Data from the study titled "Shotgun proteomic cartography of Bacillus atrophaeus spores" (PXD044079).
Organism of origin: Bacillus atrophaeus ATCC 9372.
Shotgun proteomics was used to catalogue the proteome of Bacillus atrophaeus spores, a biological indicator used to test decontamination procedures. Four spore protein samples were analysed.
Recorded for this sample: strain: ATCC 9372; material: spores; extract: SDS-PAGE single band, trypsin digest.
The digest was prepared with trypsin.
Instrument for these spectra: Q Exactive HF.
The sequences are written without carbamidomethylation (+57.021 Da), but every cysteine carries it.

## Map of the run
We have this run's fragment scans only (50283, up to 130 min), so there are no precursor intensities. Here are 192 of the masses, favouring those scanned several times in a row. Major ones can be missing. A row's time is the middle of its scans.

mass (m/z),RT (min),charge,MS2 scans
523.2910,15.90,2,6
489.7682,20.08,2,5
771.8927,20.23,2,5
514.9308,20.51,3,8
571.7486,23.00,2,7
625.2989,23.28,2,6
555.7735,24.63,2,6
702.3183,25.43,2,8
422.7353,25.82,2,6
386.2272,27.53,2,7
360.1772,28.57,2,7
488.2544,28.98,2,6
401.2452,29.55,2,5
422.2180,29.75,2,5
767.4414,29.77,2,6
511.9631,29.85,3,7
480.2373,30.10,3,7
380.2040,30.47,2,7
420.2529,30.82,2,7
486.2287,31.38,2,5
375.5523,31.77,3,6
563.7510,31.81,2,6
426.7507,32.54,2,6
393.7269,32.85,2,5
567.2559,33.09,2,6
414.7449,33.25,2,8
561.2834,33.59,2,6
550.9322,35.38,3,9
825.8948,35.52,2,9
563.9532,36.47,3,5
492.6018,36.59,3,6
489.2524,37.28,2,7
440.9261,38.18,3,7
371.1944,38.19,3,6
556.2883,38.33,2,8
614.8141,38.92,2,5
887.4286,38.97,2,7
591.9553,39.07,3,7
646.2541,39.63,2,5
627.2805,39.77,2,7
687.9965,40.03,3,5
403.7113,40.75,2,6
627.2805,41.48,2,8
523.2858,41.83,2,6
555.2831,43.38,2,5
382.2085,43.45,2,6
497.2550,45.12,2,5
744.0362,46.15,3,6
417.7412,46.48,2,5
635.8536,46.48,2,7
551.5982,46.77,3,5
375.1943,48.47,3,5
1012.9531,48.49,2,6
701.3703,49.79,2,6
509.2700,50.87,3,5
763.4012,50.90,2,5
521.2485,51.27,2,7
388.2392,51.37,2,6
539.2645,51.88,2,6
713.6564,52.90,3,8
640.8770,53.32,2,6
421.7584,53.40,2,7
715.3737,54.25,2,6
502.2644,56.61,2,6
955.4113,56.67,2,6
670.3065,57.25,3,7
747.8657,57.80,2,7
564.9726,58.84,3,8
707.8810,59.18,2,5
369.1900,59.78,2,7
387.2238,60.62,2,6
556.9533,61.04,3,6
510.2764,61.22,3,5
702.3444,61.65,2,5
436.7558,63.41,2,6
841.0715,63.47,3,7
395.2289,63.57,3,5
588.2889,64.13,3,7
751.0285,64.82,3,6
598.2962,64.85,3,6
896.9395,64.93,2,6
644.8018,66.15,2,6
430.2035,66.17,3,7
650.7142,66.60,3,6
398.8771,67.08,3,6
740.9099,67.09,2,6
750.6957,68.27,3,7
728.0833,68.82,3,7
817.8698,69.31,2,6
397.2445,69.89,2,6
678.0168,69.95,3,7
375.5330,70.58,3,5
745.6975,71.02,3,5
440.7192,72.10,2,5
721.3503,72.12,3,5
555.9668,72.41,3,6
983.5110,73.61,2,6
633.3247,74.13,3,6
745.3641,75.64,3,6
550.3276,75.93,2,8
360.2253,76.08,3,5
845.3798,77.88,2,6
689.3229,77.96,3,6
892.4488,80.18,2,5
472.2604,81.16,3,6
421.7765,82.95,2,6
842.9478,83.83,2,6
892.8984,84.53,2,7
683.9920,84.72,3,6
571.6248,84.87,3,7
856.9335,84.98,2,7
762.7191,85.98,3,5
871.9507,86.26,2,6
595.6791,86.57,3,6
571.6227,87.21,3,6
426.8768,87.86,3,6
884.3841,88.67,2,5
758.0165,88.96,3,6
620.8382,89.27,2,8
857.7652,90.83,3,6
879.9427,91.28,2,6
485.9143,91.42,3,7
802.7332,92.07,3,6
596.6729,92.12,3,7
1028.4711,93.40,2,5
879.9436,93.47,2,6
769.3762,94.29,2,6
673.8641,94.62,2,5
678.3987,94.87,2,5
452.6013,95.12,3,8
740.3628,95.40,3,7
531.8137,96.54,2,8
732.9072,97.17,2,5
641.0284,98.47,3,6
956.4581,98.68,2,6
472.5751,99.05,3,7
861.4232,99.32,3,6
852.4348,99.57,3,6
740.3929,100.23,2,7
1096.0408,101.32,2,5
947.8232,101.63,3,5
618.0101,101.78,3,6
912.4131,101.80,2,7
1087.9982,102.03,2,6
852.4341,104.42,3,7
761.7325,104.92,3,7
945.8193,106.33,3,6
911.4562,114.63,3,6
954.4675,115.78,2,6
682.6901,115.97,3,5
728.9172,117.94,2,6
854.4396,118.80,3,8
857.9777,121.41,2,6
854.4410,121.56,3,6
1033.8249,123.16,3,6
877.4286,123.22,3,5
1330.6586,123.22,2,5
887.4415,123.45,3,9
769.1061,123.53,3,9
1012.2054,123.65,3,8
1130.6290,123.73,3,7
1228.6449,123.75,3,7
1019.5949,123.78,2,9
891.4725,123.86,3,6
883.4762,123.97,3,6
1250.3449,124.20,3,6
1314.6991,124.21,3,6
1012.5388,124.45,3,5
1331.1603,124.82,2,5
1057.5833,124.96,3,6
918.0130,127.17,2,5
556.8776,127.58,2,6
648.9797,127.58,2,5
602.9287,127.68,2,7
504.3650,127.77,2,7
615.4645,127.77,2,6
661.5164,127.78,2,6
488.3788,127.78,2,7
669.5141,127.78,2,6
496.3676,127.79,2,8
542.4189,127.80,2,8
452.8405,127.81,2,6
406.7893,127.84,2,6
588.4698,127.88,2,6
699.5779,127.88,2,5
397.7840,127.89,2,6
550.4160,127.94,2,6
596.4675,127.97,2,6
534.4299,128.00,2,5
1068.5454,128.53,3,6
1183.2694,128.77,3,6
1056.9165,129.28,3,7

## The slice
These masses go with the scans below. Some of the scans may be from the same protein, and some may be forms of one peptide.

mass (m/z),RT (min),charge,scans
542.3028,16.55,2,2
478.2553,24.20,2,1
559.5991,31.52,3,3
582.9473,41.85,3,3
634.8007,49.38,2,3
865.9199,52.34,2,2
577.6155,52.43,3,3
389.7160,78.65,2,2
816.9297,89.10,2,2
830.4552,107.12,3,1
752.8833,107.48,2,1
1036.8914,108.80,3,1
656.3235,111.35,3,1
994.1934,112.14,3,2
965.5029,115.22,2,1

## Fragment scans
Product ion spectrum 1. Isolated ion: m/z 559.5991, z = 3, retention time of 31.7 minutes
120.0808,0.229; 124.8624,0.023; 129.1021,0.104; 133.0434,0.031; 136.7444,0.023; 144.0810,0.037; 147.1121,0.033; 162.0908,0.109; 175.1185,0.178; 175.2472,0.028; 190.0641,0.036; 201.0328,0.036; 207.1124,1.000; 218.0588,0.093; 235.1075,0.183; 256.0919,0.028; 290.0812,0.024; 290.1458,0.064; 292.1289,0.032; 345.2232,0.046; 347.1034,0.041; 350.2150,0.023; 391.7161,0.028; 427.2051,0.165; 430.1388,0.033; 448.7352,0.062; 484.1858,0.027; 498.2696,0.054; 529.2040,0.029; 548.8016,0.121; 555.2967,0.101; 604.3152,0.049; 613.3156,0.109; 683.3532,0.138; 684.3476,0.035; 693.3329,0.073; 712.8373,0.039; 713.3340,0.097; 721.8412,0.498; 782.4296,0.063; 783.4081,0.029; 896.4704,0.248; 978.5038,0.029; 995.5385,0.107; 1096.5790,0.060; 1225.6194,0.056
Proposed peptides:
1) SFGCETVNVQKHDR (confidence 0.99)
Fragment matches:
- F immonium, 120.0808
- C(cam) immonium, 133.0434
- y1+, 175.1185
- internal-GC-CO, 190.0641
- a2+, 207.1124
- internal-GC, 218.0588
- b2+, 235.1075
- internal-CE, 290.0812
- y2+, 290.1458
- b3+, 292.1289
- internal-GCE, 347.1034
- y6++, 391.7161
- y3+, 427.2051
- y7++, 448.7352
- y8++, 498.2696
- y9++, 548.8016
- y4+, 555.2967
- y10-H2O++, 604.3152
- y10++, 613.3156
- y5+, 683.3532
- y11++, 693.3329
- y12-H2O++, 712.8373
- y12-NH3++, 713.3340
- y12++, 721.8412
- y6+, 782.4296
- y7+, 896.4704
- y8-NH3+, 978.5038
- y8+, 995.5385
- y9+, 1096.5790
- y10+, 1225.6194

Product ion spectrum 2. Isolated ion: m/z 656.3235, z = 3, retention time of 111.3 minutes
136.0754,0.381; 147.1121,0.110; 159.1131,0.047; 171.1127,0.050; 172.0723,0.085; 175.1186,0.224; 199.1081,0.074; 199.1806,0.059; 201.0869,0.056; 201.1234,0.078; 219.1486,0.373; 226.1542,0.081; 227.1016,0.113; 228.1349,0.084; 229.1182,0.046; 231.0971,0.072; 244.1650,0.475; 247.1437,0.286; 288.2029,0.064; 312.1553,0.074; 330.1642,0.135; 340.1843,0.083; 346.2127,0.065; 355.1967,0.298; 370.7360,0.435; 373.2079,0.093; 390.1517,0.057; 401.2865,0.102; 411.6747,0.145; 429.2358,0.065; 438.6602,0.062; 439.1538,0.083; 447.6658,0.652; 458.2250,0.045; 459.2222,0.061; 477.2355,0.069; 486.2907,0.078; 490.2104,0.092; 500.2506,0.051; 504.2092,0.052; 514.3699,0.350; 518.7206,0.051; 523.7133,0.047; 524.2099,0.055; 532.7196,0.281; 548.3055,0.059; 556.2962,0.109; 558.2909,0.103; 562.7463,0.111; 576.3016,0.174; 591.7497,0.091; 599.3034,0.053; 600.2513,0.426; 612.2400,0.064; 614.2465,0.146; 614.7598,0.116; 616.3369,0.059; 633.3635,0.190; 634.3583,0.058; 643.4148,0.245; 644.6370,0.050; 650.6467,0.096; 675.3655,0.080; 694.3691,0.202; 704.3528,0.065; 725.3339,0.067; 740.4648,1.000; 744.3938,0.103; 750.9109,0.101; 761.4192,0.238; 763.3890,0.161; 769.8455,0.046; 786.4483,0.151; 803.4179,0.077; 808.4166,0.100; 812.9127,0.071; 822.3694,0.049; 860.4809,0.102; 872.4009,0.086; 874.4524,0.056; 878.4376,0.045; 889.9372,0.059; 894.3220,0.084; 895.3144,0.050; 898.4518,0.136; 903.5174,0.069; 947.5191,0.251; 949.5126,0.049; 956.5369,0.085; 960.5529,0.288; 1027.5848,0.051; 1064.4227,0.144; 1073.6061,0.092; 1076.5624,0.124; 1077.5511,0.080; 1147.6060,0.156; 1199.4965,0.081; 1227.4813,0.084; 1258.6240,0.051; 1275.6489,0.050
Proposed peptides:
1) GNGNVAVEDIGYPELILR with a calcium ion in place of two protons (+37.947 Da); the site is not settled (confidence 0.90)
Fragment matches:
- Y immonium, 136.0754
- b2+, 172.0723
- y1+, 175.1186
- y2+, 288.2029
- internal-PEL, 340.1843
- y6++, 370.7360
- y3+, 401.2865
- y4+, 514.3699
- y16+++, 599.3034
- y5+, 643.4148
- precursor-NH3+++, 650.6467
- y6+, 740.4648
- y13++, 763.3890
- y14++, 812.9127
- y16-NH3++, 889.9372
- b9+, 894.3220
- y16++, 898.4518
- y7+, 903.5174
- y8+, 960.5529
- b11+, 1064.4227
- a12+, 1199.4965
- b12+, 1227.4813

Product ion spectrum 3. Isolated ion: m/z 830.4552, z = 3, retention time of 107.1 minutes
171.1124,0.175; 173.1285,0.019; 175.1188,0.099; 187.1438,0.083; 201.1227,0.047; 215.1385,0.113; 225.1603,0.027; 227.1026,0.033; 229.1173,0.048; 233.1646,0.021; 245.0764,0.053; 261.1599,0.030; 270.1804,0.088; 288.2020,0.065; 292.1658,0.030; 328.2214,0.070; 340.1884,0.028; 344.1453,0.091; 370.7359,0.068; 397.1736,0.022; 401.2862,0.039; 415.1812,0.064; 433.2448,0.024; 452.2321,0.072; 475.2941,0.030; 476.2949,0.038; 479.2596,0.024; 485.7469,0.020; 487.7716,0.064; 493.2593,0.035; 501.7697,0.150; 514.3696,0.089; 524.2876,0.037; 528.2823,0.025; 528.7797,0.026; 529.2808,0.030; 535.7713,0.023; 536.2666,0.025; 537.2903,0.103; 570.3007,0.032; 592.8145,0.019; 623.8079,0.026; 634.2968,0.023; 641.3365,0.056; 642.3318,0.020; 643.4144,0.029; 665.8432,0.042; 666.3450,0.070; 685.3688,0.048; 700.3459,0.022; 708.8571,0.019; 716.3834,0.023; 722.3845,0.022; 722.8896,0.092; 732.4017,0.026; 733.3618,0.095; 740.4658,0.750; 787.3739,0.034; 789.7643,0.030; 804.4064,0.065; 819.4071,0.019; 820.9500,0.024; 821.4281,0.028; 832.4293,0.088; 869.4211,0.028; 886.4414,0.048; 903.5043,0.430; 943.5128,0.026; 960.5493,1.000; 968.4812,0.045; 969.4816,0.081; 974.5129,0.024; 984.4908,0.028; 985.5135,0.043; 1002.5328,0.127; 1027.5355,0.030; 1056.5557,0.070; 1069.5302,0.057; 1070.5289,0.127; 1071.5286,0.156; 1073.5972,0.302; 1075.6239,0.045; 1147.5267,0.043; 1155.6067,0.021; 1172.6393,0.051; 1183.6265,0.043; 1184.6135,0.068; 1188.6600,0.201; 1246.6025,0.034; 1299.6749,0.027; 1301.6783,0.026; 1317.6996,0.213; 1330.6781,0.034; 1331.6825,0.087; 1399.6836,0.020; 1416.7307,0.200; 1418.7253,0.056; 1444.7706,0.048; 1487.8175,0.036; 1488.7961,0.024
Relative to scan 2, the neutral mass is about 522.40 Da heavier. Shared peaks include that scan's y1+, y2+, y3+, y4+, y5+, y6+, y6++ and y8+.
Proposed peptides:
1) AVVYKGNGNVAVEDIGYPELILR (confidence 0.99)
Fragment matches:
- b2+, 171.1124
- y1+, 175.1188
- internal-VE-CO, 201.1227
- internal-PE, 227.1026
- internal-VE, 229.1173
- internal-ED, 245.0764
- b3+, 270.1804
- y2+, 288.2020
- internal-YK, 292.1658
- internal-PEL, 340.1884
- internal-VED, 344.1453
- y6++, 370.7359
- y3+, 401.2862
- internal-AVED, 415.1812
- b4+, 433.2448
- b9++, 452.2321
- b10-NH3++, 493.2593
- b10++, 501.7697
- y4+, 514.3696
- b11-H2O++, 528.2823
- b11-NH3++, 528.7797
- b11-NH3++ isotope, 529.2808
- b11++, 537.2903
- y5+, 643.4144
- b14-NH3++, 700.3459
- b14++, 708.8571
- b7+, 732.4017
- y6+, 740.4658
- b9-NH3+, 886.4414
- y8+, 960.5493
- b10-NH3+, 985.5135
- b10+, 1002.5328
- b12-NH3+, 1155.6067
- b12+, 1172.6393
- y10+, 1188.6600
- b13+, 1301.6783
- y11+, 1317.6996
- b14-NH3+, 1399.6836
- y13+, 1487.8175
Looks chimeric with: TIIFITHDLDEALR, 2+, precursor 828.95. Ions: b2+ 215.1385, b3+ 328.2214, b4+ 475.2941, y8+ 968.4812, y9+ 1069.5302

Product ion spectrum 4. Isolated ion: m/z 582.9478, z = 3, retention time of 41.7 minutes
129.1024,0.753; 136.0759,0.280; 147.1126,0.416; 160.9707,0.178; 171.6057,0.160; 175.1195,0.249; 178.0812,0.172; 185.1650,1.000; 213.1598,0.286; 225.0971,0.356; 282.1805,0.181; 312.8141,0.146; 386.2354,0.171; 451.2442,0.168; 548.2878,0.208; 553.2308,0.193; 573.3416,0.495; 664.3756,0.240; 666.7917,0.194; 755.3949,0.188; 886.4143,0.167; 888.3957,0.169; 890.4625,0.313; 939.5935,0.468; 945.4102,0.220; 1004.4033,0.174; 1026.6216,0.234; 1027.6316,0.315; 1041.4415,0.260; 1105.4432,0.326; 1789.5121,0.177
Proposed peptides:
1) VITTNICGSDQHM[Oxidation]VR (confidence 0.90)
Fragment matches:
- y1+, 175.1195
- a2+, 185.1650
- b2+, 213.1598
- y9++, 553.2308
- y11++, 666.7917
- y7+, 888.3957
- y8+, 945.4102
- y9+, 1105.4432

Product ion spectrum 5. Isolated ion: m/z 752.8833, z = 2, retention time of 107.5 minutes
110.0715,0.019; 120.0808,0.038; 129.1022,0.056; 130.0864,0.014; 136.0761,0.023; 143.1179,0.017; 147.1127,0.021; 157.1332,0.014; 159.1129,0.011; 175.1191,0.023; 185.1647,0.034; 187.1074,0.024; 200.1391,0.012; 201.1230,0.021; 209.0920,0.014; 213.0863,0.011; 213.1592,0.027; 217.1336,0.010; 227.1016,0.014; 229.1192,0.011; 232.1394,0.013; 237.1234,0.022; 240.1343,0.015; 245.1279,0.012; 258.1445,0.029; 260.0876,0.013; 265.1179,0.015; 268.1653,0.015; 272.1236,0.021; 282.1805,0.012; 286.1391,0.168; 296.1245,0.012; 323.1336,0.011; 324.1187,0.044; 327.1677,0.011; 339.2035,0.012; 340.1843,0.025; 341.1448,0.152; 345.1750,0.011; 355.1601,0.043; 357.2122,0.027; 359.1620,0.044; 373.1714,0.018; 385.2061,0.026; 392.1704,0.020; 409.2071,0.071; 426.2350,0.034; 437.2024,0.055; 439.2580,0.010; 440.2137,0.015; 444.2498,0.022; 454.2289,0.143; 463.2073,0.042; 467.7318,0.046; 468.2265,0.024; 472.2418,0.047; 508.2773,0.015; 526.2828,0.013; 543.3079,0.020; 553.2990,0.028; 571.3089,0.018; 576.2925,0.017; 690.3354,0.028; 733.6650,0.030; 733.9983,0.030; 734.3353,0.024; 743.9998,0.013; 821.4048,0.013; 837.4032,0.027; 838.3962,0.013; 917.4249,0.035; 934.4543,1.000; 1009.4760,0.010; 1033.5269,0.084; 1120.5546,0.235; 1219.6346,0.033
Proposed peptides:
1) GDIVSVPFNIACGR (confidence 0.99)
Fragment matches:
- F immonium, 120.0808
- internal-VS-CO, 159.1129
- y1+, 175.1191
- internal-IV-CO, 185.1647
- internal-VS, 187.1074
- internal-DI-CO, 201.1230
- internal-IV, 213.1592
- internal-PF-CO, 217.1336
- internal-DI, 229.1192
- y2+, 232.1394
- internal-PF, 245.1279
- a3+, 258.1445
- b3+, 286.1391
- a4+, 357.2122
- b4+, 385.2061
- y3+, 392.1704
- b5-H2O+, 454.2289
- y4+, 463.2073
- y8++, 467.7318
- b5+, 472.2418
- b6-H2O+, 553.2990
- b6+, 571.3089
- y5+, 576.2925
- y6+, 690.3354
- y7+, 837.4032
- y8-NH3+, 917.4249
- y8+, 934.4543
- y9+, 1033.5269
- y10+, 1120.5546
- y11+, 1219.6346

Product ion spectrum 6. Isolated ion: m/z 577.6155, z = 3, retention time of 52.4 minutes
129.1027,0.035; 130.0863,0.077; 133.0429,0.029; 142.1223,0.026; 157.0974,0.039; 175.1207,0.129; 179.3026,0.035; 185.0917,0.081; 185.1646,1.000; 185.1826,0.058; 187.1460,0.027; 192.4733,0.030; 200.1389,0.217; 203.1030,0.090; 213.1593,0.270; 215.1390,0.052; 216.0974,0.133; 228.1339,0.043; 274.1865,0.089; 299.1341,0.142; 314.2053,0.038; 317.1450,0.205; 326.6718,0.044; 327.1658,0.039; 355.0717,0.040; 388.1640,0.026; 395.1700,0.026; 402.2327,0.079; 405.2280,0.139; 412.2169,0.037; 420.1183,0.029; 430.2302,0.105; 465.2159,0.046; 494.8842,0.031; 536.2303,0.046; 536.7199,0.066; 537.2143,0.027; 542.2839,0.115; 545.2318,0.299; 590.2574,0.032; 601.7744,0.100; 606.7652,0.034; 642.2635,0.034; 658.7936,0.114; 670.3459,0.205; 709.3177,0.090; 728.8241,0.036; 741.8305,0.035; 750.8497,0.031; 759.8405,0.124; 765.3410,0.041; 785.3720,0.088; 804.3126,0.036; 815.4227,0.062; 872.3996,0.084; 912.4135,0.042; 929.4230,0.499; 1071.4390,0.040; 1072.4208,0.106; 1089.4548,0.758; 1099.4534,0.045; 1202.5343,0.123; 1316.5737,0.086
Relative to scan 4, the neutral mass is about 16.00 Da lighter. Shared peaks include that scan's b2+ and y1+. Shifted by that mass, divided by the ion's charge: scan 4's y7+ to 872.3996, y8+ to 929.4230, y9+ to 1089.4548, y9++ to 545.2318, y11++ to 658.7936.
Proposed peptides:
1) VITTNICGSDQHMVR (confidence 0.99)
Fragment matches:
- C(cam) immonium, 133.0429
- y1+, 175.1207
- internal-TT-H2O, 185.0917
- a2+, 185.1646
- internal-NI-CO, 200.1389
- internal-TT, 203.1030
- b2+, 213.1593
- internal-IT, 215.1390
- internal-TN, 216.0974
- internal-NI, 228.1339
- y2+, 274.1865
- internal-TTN-H2O, 299.1341
- b3+, 314.2053
- internal-TTN, 317.1450
- y5-NH3++, 327.1658
- internal-NIC, 388.1640
- y3+, 405.2280
- internal-CGSD, 420.1183
- internal-ITTN, 430.2302
- y8++, 465.2159
- y9-H2O++, 536.2303
- y9-NH3++, 536.7199
- y4+, 542.2839
- y9++, 545.2318
- y10++, 601.7744
- y11++, 658.7936
- y5+, 670.3459
- y12++, 709.3177
- y13++, 759.8405
- y6+, 785.3720
- y7+, 872.3996
- y8+, 929.4230
- y9-H2O+, 1071.4390
- y9-NH3+, 1072.4208
- y9+, 1089.4548
- y10+, 1202.5343
- y11+, 1316.5737

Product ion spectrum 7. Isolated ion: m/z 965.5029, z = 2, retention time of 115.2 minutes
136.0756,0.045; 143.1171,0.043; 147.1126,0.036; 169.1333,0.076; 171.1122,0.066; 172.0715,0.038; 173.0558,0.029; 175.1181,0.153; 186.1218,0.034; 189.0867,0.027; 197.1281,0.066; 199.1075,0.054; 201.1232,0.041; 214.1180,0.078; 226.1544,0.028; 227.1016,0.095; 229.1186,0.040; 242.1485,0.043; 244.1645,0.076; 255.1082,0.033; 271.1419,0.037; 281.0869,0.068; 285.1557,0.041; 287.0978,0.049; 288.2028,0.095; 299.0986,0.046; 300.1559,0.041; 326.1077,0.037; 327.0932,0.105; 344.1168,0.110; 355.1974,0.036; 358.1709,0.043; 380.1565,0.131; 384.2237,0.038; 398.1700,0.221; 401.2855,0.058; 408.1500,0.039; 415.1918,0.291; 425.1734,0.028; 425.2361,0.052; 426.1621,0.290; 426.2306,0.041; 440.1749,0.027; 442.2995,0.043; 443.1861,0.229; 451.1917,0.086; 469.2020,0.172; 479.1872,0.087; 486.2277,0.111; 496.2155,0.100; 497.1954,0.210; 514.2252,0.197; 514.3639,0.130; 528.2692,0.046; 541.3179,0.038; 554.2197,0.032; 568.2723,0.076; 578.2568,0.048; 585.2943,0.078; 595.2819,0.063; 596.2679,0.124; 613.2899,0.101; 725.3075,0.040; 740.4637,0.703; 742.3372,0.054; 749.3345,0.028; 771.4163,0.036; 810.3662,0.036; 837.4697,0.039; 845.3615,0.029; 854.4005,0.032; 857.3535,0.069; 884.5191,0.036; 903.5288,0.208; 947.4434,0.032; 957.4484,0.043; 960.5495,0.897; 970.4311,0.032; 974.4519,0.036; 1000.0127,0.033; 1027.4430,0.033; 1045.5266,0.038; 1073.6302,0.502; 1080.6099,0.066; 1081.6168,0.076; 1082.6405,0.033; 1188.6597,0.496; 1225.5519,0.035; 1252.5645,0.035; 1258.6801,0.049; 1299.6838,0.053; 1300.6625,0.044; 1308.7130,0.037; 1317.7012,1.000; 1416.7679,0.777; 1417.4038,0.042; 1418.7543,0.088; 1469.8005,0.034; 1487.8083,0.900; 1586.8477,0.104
Compared with scan 2, this peptide measures about 36.96 Da lighter. Shared peaks include that scan's y1+, y2+, y3+, y4+, y6+, y7+ and y8+. Shifted by that mass: scan 2's b9+ to 857.3535.
Proposed peptides:
1) GN[Deamidated]GNVAVEDIGYPELILR (confidence 0.98)
Fragment matches:
- Y immonium, 136.0756
- internal-VA-CO, 143.1171
- internal-VA, 171.1122
- internal-GN, 172.0715
- b2+, 173.0558
- y1+, 175.1181
- internal-NV-CO, 186.1218
- internal-PE-CO, 199.1075
- internal-VE-CO, 201.1232
- internal-NV, 214.1180
- internal-PE, 227.1016
- internal-VE, 229.1186
- internal-NVA, 285.1557
- internal-N[Deamidated]GN, 287.0978
- y2+, 288.2028
- internal-AVE, 300.1559
- b4-H2O+, 326.1077
- b4-NH3+, 327.0932
- b4+, 344.1168
- internal-NVAV, 384.2237
- y3+, 401.2855
- a5+, 415.1918
- b5-H2O+, 425.1734
- b5-NH3+, 426.1621
- b5+, 443.1861
- a6+, 486.2277
- b6-H2O+, 496.2155
- b6-NH3+, 497.1954
- b6+, 514.2252
- y4+, 514.3639
- a7+, 585.2943
- b7-H2O+, 595.2819
- b7-NH3+, 596.2679
- b7+, 613.2899
- b8-NH3+, 725.3075
- y6+, 740.4637
- b8+, 742.3372
- b9+, 857.3535
- y7+, 903.5288
- y8+, 960.5495
- b10+, 970.4311
- y9+, 1073.6302
- y10+, 1188.6597
- y11-H2O+, 1299.6838
- y11-NH3+, 1300.6625
- y11+, 1317.7012
- y12+, 1416.7679
- y13-H2O+, 1469.8005
- y13+, 1487.8083
- y14+, 1586.8477

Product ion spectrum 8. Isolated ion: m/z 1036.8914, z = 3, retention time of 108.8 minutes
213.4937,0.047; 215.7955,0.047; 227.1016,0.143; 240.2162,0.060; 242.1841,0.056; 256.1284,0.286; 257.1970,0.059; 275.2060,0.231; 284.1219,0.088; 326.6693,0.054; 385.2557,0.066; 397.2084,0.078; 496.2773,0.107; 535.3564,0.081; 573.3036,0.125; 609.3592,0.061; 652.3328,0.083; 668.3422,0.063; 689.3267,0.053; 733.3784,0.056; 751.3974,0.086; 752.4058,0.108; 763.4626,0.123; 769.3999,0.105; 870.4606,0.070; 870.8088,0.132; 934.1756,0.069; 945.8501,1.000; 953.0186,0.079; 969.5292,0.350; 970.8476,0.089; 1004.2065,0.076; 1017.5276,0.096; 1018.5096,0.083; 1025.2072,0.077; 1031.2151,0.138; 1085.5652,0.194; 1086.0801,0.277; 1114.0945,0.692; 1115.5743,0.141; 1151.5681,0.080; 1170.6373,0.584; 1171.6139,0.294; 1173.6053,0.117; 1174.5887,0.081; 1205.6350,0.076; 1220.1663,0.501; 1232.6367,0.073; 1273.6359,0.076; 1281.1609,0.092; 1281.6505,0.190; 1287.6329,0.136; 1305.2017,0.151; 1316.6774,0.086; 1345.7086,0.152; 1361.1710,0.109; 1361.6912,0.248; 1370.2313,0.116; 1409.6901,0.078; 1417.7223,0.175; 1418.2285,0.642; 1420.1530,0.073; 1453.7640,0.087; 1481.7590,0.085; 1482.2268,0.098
Proposed peptides:
1) TTAPEGLVLGHEITGEVIEAGRDVEFIKK (confidence 0.90)
Fragment matches:
- b3-H2O+, 256.1284
- y2-H2O+, 257.1970
- y2+, 275.2060
- internal-PEG, 284.1219
- y4+, 535.3564
- y10-NH3++, 573.3036
- internal-PEGLVL, 609.3592
- b7-H2O+, 652.3328
- b8-H2O+, 751.3974
- y6+, 763.4626
- b8+, 769.3999
- precursor-NH3+++, 1031.2151
- y19++, 1085.5652
- y20++, 1114.0945
- y21++, 1170.6373
- b23++, 1173.6053
- b12+, 1205.6350
- y22++, 1220.1663
- b25++, 1287.6329
- y24++, 1305.2017
- b26++, 1361.1710
- b27++, 1417.7223
- y26++, 1418.2285
- y27++, 1453.7640
- b28++, 1481.7590

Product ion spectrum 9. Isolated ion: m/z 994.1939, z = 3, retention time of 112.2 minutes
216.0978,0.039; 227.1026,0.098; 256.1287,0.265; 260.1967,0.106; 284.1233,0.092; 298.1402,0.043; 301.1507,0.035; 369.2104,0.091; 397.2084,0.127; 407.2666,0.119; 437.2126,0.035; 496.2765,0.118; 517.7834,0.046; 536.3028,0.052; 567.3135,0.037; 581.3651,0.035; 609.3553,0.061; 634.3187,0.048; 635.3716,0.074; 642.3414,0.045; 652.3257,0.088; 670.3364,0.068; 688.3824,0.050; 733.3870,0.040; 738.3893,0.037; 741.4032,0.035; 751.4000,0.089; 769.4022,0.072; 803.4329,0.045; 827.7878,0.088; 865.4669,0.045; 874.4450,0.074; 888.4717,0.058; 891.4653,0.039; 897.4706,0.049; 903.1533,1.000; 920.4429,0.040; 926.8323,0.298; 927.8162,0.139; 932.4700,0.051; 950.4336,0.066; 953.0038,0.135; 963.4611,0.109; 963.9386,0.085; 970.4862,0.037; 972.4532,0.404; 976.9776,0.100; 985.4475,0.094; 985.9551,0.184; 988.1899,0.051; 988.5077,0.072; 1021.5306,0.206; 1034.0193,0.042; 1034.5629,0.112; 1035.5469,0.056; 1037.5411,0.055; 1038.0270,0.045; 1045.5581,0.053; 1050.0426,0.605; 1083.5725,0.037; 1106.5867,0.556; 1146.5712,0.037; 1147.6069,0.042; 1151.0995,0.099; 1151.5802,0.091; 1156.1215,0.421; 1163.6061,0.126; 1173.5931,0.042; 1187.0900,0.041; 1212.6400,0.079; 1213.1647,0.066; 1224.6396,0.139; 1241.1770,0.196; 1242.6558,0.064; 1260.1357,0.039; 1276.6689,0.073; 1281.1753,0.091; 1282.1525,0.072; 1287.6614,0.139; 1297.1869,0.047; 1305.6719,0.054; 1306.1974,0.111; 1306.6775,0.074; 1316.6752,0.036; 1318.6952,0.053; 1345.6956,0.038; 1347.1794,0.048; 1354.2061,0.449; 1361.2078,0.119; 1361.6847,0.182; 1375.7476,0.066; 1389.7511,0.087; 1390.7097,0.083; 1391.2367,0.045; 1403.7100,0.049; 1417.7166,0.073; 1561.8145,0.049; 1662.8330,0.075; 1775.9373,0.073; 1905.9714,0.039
Compared with scan 8, the neutral mass is about 128.09 Da lighter. Shared peaks include scan 8's b8+, b23++, b25++ and b27++. Moved by the same mass, divided by the ion's charge: scan 8's y4+ to 407.2666 (y3+ here), y6+ to 635.3716 (y5+ here), y19++ to 1021.5306 (y18++ here), y20++ to 1050.0426 (y19++ here), y21++ to 1106.5867 (y20++ here).
Proposed peptides:
1) TTAPEGLVLGHEITGEVIEAGRDVEFIK (confidence 0.99)
Fragment matches:
- internal-PE, 227.1026
- b3-H2O+, 256.1287
- y2+, 260.1967
- internal-PEG, 284.1233
- internal-APE, 298.1402
- internal-PEGL, 397.2084
- y3+, 407.2666
- internal-LGHE, 437.2126
- internal-PEGLV, 496.2765
- y9++, 517.7834
- y4+, 536.3028
- internal-PEGLVL, 609.3553
- y5+, 635.3716
- a7+, 642.3414
- b7-H2O+, 652.3257
- b7+, 670.3364
- y12++, 688.3824
- y6-NH3+, 733.3870
- b8-H2O+, 751.4000
- b8+, 769.4022
- y16++, 888.4717
- y17++, 953.0038
- precursor-H2O+++, 988.1899
- precursor-NH3+++, 988.5077
- y18++, 1021.5306
- y9+, 1034.5629
- b21++, 1038.0270
- y19++, 1050.0426
- y20++, 1106.5867
- y10-NH3+, 1146.5712
- y21-NH3++, 1147.6069
- y21++, 1156.1215
- y10+, 1163.6061
- b23++, 1173.5931
- y22++, 1212.6400
- y23++, 1241.1770
- y11+, 1276.6689
- b25++, 1287.6614
- y24-NH3++, 1297.1869
- y24++, 1305.6719
- b13+, 1318.6952
- y25-NH3++, 1345.6956
- y25++, 1354.2061
- b26++, 1361.2078
- y12+, 1375.7476
- y26++, 1389.7511
- b27++, 1417.7166
- y14+, 1561.8145
- y16+, 1775.9373

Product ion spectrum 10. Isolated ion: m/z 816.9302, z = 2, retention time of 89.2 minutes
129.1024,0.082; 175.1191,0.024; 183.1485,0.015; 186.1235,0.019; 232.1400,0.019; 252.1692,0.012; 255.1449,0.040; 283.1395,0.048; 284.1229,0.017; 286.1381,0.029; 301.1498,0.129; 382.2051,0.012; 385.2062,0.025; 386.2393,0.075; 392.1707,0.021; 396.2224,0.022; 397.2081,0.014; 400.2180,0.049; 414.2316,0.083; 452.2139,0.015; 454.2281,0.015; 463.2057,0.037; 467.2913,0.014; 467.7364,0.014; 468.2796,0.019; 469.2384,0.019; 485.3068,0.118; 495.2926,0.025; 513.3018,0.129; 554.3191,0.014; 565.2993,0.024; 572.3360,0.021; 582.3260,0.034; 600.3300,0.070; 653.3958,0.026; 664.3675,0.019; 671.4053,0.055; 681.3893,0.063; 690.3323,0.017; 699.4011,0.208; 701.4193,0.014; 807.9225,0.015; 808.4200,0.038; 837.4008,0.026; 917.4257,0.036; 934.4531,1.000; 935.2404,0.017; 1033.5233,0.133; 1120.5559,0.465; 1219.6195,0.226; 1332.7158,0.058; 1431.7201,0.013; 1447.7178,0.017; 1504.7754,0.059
Against scan 5, the neutral mass is about 128.09 Da heavier. Shared peaks include scan 5's y4+, y6+, y7+, y8+, y8++, y9+, y10+ and y11+. Moved by the same mass: that scan's b3+ to 414.2316 (b4+ here), b4+ to 513.3018 (b5+ here), b5+ to 600.3300 (b6+ here), b6+ to 699.4011 (b7+ here).
Proposed peptides:
1) KGDIVSVPFNIACGR (confidence 0.99)
Fragment matches:
- y1+, 175.1191
- b2+, 186.1235
- y2+, 232.1400
- b3-H2O+, 283.1395
- b3-NH3+, 284.1229
- internal-GDI, 286.1381
- b3+, 301.1498
- internal-GDIV, 385.2062
- a4+, 386.2393
- y3+, 392.1707
- b4-H2O+, 396.2224
- b4-NH3+, 397.2081
- b4+, 414.2316
- y4+, 463.2057
- y8++, 467.7364
- a5+, 485.3068
- b5-H2O+, 495.2926
- b5+, 513.3018
- a6+, 572.3360
- b6-H2O+, 582.3260
- b6+, 600.3300
- a7+, 671.4053
- b7-H2O+, 681.3893
- y6+, 690.3323
- b7+, 699.4011
- precursor-H2O++, 807.9225
- precursor-NH3++, 808.4200
- y7+, 837.4008
- y8-NH3+, 917.4257
- y8+, 934.4531
- y9+, 1033.5233
- y10+, 1120.5559
- y11+, 1219.6195
- y12+, 1332.7158
- y13+, 1447.7178

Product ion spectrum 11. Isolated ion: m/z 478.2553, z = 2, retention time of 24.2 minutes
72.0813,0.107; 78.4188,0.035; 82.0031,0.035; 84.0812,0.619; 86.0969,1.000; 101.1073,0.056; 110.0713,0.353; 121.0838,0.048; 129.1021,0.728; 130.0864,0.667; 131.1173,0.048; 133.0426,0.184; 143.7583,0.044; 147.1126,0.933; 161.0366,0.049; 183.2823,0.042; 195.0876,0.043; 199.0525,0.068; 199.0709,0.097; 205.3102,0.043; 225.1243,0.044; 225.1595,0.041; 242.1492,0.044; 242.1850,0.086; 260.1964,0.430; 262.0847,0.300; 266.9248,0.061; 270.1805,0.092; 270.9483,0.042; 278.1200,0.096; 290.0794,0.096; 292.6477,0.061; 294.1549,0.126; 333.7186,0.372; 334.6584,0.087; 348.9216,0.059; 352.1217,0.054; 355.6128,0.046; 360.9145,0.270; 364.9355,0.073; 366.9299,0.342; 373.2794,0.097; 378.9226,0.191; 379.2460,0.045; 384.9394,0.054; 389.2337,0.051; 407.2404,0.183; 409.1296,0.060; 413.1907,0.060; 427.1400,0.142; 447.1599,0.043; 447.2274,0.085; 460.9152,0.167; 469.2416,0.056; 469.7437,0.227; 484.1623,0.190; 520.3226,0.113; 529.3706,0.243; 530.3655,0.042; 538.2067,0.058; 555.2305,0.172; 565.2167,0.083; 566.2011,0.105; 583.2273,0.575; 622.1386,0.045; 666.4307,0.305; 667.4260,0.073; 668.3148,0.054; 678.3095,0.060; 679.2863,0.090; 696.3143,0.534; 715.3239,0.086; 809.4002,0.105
Proposed peptides:
1) CEHGVILK (confidence 0.99)
Fragment matches:
- V immonium, 72.0813
- K-NH3 immonium, 84.0812
- L/I immonium, 86.0969
- K immonium, 101.1073
- H immonium, 110.0713
- y1-H2O+, 129.1021
- y1-NH3+, 130.0864
- a1+, 133.0426
- y1+, 147.1126
- internal-HG, 195.0876
- y2-H2O+, 242.1850
- y2+, 260.1964
- a2+, 262.0847
- internal-GVI, 270.1805
- b2+, 290.0794
- internal-HGV, 294.1549
- y6++, 333.7186
- y3+, 373.2794
- y7-H2O++, 389.2337
- internal-HGVI, 407.2404
- b3-H2O+, 409.1296
- b3+, 427.1400
- precursor-NH3++, 469.7437
- b4+, 484.1623
- y5+, 529.3706
- a5+, 555.2305
- b5-H2O+, 565.2167
- b5+, 583.2273
- y6+, 666.4307
- a6+, 668.3148
- b6-H2O+, 678.3095
- b6+, 696.3143
- b7+, 809.4002

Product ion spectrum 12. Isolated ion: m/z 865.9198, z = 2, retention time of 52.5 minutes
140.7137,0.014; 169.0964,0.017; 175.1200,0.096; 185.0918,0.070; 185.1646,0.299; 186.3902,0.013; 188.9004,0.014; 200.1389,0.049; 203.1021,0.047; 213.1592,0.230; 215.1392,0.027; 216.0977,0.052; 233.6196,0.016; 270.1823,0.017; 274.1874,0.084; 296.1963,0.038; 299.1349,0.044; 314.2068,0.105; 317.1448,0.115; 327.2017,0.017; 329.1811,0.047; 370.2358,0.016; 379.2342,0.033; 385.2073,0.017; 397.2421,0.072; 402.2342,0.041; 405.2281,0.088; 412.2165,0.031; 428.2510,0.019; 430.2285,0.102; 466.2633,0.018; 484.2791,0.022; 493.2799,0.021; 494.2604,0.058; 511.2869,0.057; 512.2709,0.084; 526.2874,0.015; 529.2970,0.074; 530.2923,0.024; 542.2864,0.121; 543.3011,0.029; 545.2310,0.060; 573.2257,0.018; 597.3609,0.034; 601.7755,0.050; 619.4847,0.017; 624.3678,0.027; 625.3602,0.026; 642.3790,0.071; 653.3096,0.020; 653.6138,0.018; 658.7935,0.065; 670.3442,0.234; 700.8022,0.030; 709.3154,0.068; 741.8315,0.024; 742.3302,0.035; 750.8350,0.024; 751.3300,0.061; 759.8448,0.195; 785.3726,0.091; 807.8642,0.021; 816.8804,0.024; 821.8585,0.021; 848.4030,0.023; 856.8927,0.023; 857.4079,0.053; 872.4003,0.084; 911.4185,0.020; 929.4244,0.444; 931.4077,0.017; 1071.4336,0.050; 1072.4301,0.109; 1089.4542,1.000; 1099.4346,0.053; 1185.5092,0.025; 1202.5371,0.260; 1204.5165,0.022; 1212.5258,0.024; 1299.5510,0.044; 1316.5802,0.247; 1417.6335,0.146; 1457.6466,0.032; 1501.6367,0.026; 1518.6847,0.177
Same neutral mass as scan 6, in a different charge state and at about the same time. Shared peaks include that scan's y9+, y9++, y10+, y10++, y11+, y11++, y12++ and y13++.
Proposed peptides:
1) VITTNICGSDQHMVR (confidence 0.99)
Fragment matches:
- y1+, 175.1200
- internal-TT-H2O, 185.0918
- a2+, 185.1646
- internal-TT, 203.1021
- b2+, 213.1592
- internal-IT, 215.1392
- internal-TN, 216.0977
- y2+, 274.1874
- b3-H2O+, 296.1963
- internal-TTN-H2O, 299.1349
- b3+, 314.2068
- internal-TTN, 317.1448
- internal-TNI, 329.1811
- b4-H2O+, 397.2421
- y3+, 405.2281
- internal-ITTN, 430.2285
- b5-H2O+, 511.2869
- b5-NH3+, 512.2709
- b5+, 529.2970
- y4+, 542.2864
- y9++, 545.2310
- y10++, 601.7755
- b6-H2O+, 624.3678
- b6-NH3+, 625.3602
- b6+, 642.3790
- y11++, 658.7935
- y5+, 670.3442
- y12-NH3++, 700.8022
- y12++, 709.3154
- y13-H2O++, 750.8350
- y13-NH3++, 751.3300
- y13++, 759.8448
- y6+, 785.3726
- y14-NH3++, 807.8642
- precursor-NH3++, 857.4079
- y7+, 872.4003
- y8-H2O+, 911.4185
- y8+, 929.4244
- y9-H2O+, 1071.4336
- y9-NH3+, 1072.4301
- y9+, 1089.4542
- y10-NH3+, 1185.5092
- y10+, 1202.5371
- y11-NH3+, 1299.5510
- y11+, 1316.5802
- y12+, 1417.6335
- b13+, 1457.6466
- y13-NH3+, 1501.6367
- y13+, 1518.6847

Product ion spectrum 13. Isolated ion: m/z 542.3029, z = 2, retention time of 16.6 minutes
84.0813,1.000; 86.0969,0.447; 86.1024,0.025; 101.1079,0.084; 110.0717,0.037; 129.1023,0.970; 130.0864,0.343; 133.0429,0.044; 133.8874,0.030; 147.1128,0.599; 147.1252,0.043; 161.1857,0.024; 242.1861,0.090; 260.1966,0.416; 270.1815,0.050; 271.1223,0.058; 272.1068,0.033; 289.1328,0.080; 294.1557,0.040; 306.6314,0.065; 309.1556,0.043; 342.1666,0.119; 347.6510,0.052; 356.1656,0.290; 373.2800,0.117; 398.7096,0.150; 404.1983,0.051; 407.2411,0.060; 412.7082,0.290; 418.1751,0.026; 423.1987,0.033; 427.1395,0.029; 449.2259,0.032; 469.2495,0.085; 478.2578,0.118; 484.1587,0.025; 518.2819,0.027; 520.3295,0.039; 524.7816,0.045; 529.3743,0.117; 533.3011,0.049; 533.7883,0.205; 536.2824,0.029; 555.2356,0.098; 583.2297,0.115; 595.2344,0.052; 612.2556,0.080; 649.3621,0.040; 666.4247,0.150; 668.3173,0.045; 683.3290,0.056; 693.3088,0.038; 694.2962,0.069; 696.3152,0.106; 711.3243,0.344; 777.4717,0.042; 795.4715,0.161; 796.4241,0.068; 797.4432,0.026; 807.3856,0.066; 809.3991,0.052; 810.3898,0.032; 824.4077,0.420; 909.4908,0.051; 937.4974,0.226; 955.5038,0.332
Against scan 11, the neutral mass is about 128.10 Da heavier. Shared peaks include scan 11's y1+, y2+, y3+, y5+ and y6+. Shifted by that mass: scan 11's b2+ to 418.1751 (b3+ here), b3+ to 555.2356 (b4+ here), b4+ to 612.2556 (b5+ here), b5+ to 711.3243 (b6+ here), b6+ to 824.4077 (b7+ here).
Proposed peptides:
1) KCEHGVILK (confidence 0.99)
Fragment matches:
- K-NH3 immonium, 84.0813
- L/I immonium, 86.0969
- a1+, 101.1079
- H immonium, 110.0717
- y1-H2O+, 129.1023
- y1-NH3+, 130.0864
- C(cam) immonium, 133.0429
- y1+, 147.1128
- y2-H2O+, 242.1861
- y2+, 260.1966
- internal-GVI, 270.1815
- b2-H2O+, 271.1223
- b2-NH3+, 272.1068
- b2+, 289.1328
- internal-HGV, 294.1557
- b5++, 306.6314
- b6-NH3++, 347.6510
- b6++, 356.1656
- y3+, 373.2800
- b7-NH3++, 404.1983
- internal-HGVI, 407.2411
- b7++, 412.7082
- b3+, 418.1751
- internal-EHGV, 423.1987
- internal-CEH, 427.1395
- b8++, 469.2495
- y8++, 478.2578
- internal-CEHG, 484.1587
- y5+, 529.3743
- precursor-H2O++, 533.3011
- precursor-NH3++, 533.7883
- b4+, 555.2356
- b5-NH3+, 595.2344
- b5+, 612.2556
- y6+, 666.4247
- a6+, 683.3290
- b6-H2O+, 693.3088
- b6-NH3+, 694.2962
- b6+, 711.3243
- y7+, 795.4715
- b7-NH3+, 807.3856
- b7+, 824.4077
- a8+, 909.4908
- b8+, 937.4974
- y8+, 955.5038

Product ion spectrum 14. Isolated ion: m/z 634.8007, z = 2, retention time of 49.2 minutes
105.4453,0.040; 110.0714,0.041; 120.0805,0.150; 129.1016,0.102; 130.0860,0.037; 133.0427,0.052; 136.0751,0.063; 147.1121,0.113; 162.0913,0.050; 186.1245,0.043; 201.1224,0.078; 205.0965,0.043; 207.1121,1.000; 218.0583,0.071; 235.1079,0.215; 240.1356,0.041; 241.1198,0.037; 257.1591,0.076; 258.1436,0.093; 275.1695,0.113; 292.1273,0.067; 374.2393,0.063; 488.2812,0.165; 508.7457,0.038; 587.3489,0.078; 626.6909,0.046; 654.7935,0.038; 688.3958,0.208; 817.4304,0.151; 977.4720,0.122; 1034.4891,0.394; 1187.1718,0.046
Relative to scan 1, this peptide measures about 408.19 Da lighter. The peaks in common include that scan's b2+ and b3+. Moved by the same mass: that scan's y4+ to 147.1121 (y1+ here), y5+ to 275.1695 (y2+ here), y6+ to 374.2393 (y3+ here), y7+ to 488.2812 (y4+ here), y8+ to 587.3489 (y5+ here).
Proposed peptides:
1) SFGCETVNVQK (confidence 0.99)
Fragment matches:
- F immonium, 120.0805
- y1-H2O+, 129.1016
- y1-NH3+, 130.0860
- C(cam) immonium, 133.0427
- y1+, 147.1121
- internal-TV, 201.1224
- internal-FG, 205.0965
- a2+, 207.1121
- internal-GC, 218.0583
- b2+, 235.1079
- y2-H2O+, 257.1591
- y2-NH3+, 258.1436
- y2+, 275.1695
- b3+, 292.1273
- y3+, 374.2393
- y4+, 488.2812
- y9-H2O++, 508.7457
- y5+, 587.3489
- y6+, 688.3958
- y7+, 817.4304
- y8+, 977.4720
- y9+, 1034.4891

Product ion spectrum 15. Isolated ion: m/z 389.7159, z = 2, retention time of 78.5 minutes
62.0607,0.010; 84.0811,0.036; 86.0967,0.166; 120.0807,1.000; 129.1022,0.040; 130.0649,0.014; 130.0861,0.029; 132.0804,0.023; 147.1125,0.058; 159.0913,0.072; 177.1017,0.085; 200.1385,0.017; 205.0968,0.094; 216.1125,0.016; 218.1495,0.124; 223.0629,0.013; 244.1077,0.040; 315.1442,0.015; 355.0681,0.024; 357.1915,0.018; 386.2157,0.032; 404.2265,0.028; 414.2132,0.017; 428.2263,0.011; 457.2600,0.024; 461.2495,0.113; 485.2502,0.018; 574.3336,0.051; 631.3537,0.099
Proposed peptides:
1) FGLGWAK (confidence 0.99)
Fragment matches:
- K-NH3 immonium, 84.0811
- L/I immonium, 86.0967
- F immonium, 120.0807
- y1-H2O+, 129.1022
- y1-NH3+, 130.0861
- y1+, 147.1125
- W immonium, 159.0913
- a2+, 177.1017
- y2-H2O+, 200.1385
- b2+, 205.0968
- internal-GW-CO, 216.1125
- y2+, 218.1495
- internal-GW, 244.1077
- internal-GWA, 315.1442
- b4-H2O+, 357.1915
- y3-H2O+, 386.2157
- y3+, 404.2265
- internal-GLGW, 414.2132
- internal-LGWA, 428.2263
- y4+, 461.2495
- y5+, 574.3336
- y6+, 631.3537

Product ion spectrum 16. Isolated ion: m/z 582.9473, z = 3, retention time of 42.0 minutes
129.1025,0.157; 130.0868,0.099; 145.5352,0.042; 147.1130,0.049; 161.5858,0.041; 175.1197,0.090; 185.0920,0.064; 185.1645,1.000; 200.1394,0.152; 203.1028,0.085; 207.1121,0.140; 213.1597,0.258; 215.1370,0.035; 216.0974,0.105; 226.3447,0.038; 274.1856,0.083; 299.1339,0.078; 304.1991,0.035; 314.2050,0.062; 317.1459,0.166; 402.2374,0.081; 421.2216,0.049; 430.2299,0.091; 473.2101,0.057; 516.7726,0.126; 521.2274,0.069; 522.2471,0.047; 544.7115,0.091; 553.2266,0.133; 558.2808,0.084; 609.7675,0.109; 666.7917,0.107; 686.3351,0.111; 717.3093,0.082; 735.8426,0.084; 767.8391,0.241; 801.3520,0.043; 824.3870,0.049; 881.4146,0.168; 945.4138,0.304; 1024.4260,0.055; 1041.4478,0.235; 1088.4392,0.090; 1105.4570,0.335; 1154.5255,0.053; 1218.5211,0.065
Same precursor as scan 4 and at about the same time. Recurring here: scan 4's b2+, y1+, y8+, y9+, y9++ and y11++.
Proposed peptides:
1) VITTNICGSDQHM[Oxidation]VR (confidence 0.99)
Fragment matches:
- y1+, 175.1197
- internal-TT-H2O, 185.0920
- a2+, 185.1645
- internal-TT, 203.1028
- b2+, 213.1597
- internal-IT, 215.1370
- internal-TN, 216.0974
- y2+, 274.1856
- internal-TTN-H2O, 299.1339
- b3+, 314.2050
- internal-TTN, 317.1459
- y3+, 421.2216
- internal-ITTN, 430.2299
- y8++, 473.2101
- y9-CH4SO++, 521.2274
- y9-NH3++, 544.7115
- y9++, 553.2266
- y4+, 558.2808
- y10++, 609.7675
- y11++, 666.7917
- y5+, 686.3351
- y12++, 717.3093
- y13-CH4SO++, 735.8426
- y13++, 767.8391
- y6+, 801.3520
- y14++, 824.3870
- y8-CH4SO+, 881.4146
- y8+, 945.4138
- y9-CH4SO+, 1041.4478
- y9-NH3+, 1088.4392
- y9+, 1105.4570
- y10-CH4SO+, 1154.5255
- y10+, 1218.5211

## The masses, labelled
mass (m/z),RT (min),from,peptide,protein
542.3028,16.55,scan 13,KCEHGVILK,Dehydrogenase (A0ABM5M369)
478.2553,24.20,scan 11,CEHGVILK,Dehydrogenase (A0ABM5M369)
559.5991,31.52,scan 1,SFGCETVNVQKHDR,Dehydrogenase (A0ABM5M369)
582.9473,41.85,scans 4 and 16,VITTNICGSDQHM[Oxidation]VR,Dehydrogenase (A0ABM5M369)
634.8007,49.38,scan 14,SFGCETVNVQK,Dehydrogenase (A0ABM5M369)
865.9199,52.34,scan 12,VITTNICGSDQHMVR,Dehydrogenase (A0ABM5M369)
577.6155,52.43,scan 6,VITTNICGSDQHMVR,Dehydrogenase (A0ABM5M369)
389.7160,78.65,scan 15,FGLGWAK,Dehydrogenase (A0ABM5M369)
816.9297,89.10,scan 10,KGDIVSVPFNIACGR,Dehydrogenase (A0ABM5M369)
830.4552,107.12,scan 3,AVVYKGNGNVAVEDIGYPELILR,Dehydrogenase (A0ABM5M369)
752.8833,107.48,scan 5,GDIVSVPFNIACGR,Dehydrogenase (A0ABM5M369)
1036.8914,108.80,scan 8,TTAPEGLVLGHEITGEVIEAGRDVEFIKK,Dehydrogenase (A0ABM5M369)
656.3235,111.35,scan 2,"GNGNVAVEDIGYPELILR plus a calcium ion in place of two protons (+37.947 Da), site not determined",Dehydrogenase (A0ABM5M369)
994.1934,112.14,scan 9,TTAPEGLVLGHEITGEVIEAGRDVEFIK,Dehydrogenase (A0ABM5M369)
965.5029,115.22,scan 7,GN[Deamidated]GNVAVEDIGYPELILR,Dehydrogenase (A0ABM5M369)

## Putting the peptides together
- Scans 1, 2, 3, 4, 5, 6, 7, 8, 9, 10, 11, 12, 13, 14, 15 and 16: 12 peptides of Dehydrogenase (BATR1942_18190, A0ABM5M369). These scans cover residues 6-28, 41-64, 67-109, 238-251 and 330-336 of its 403 residues.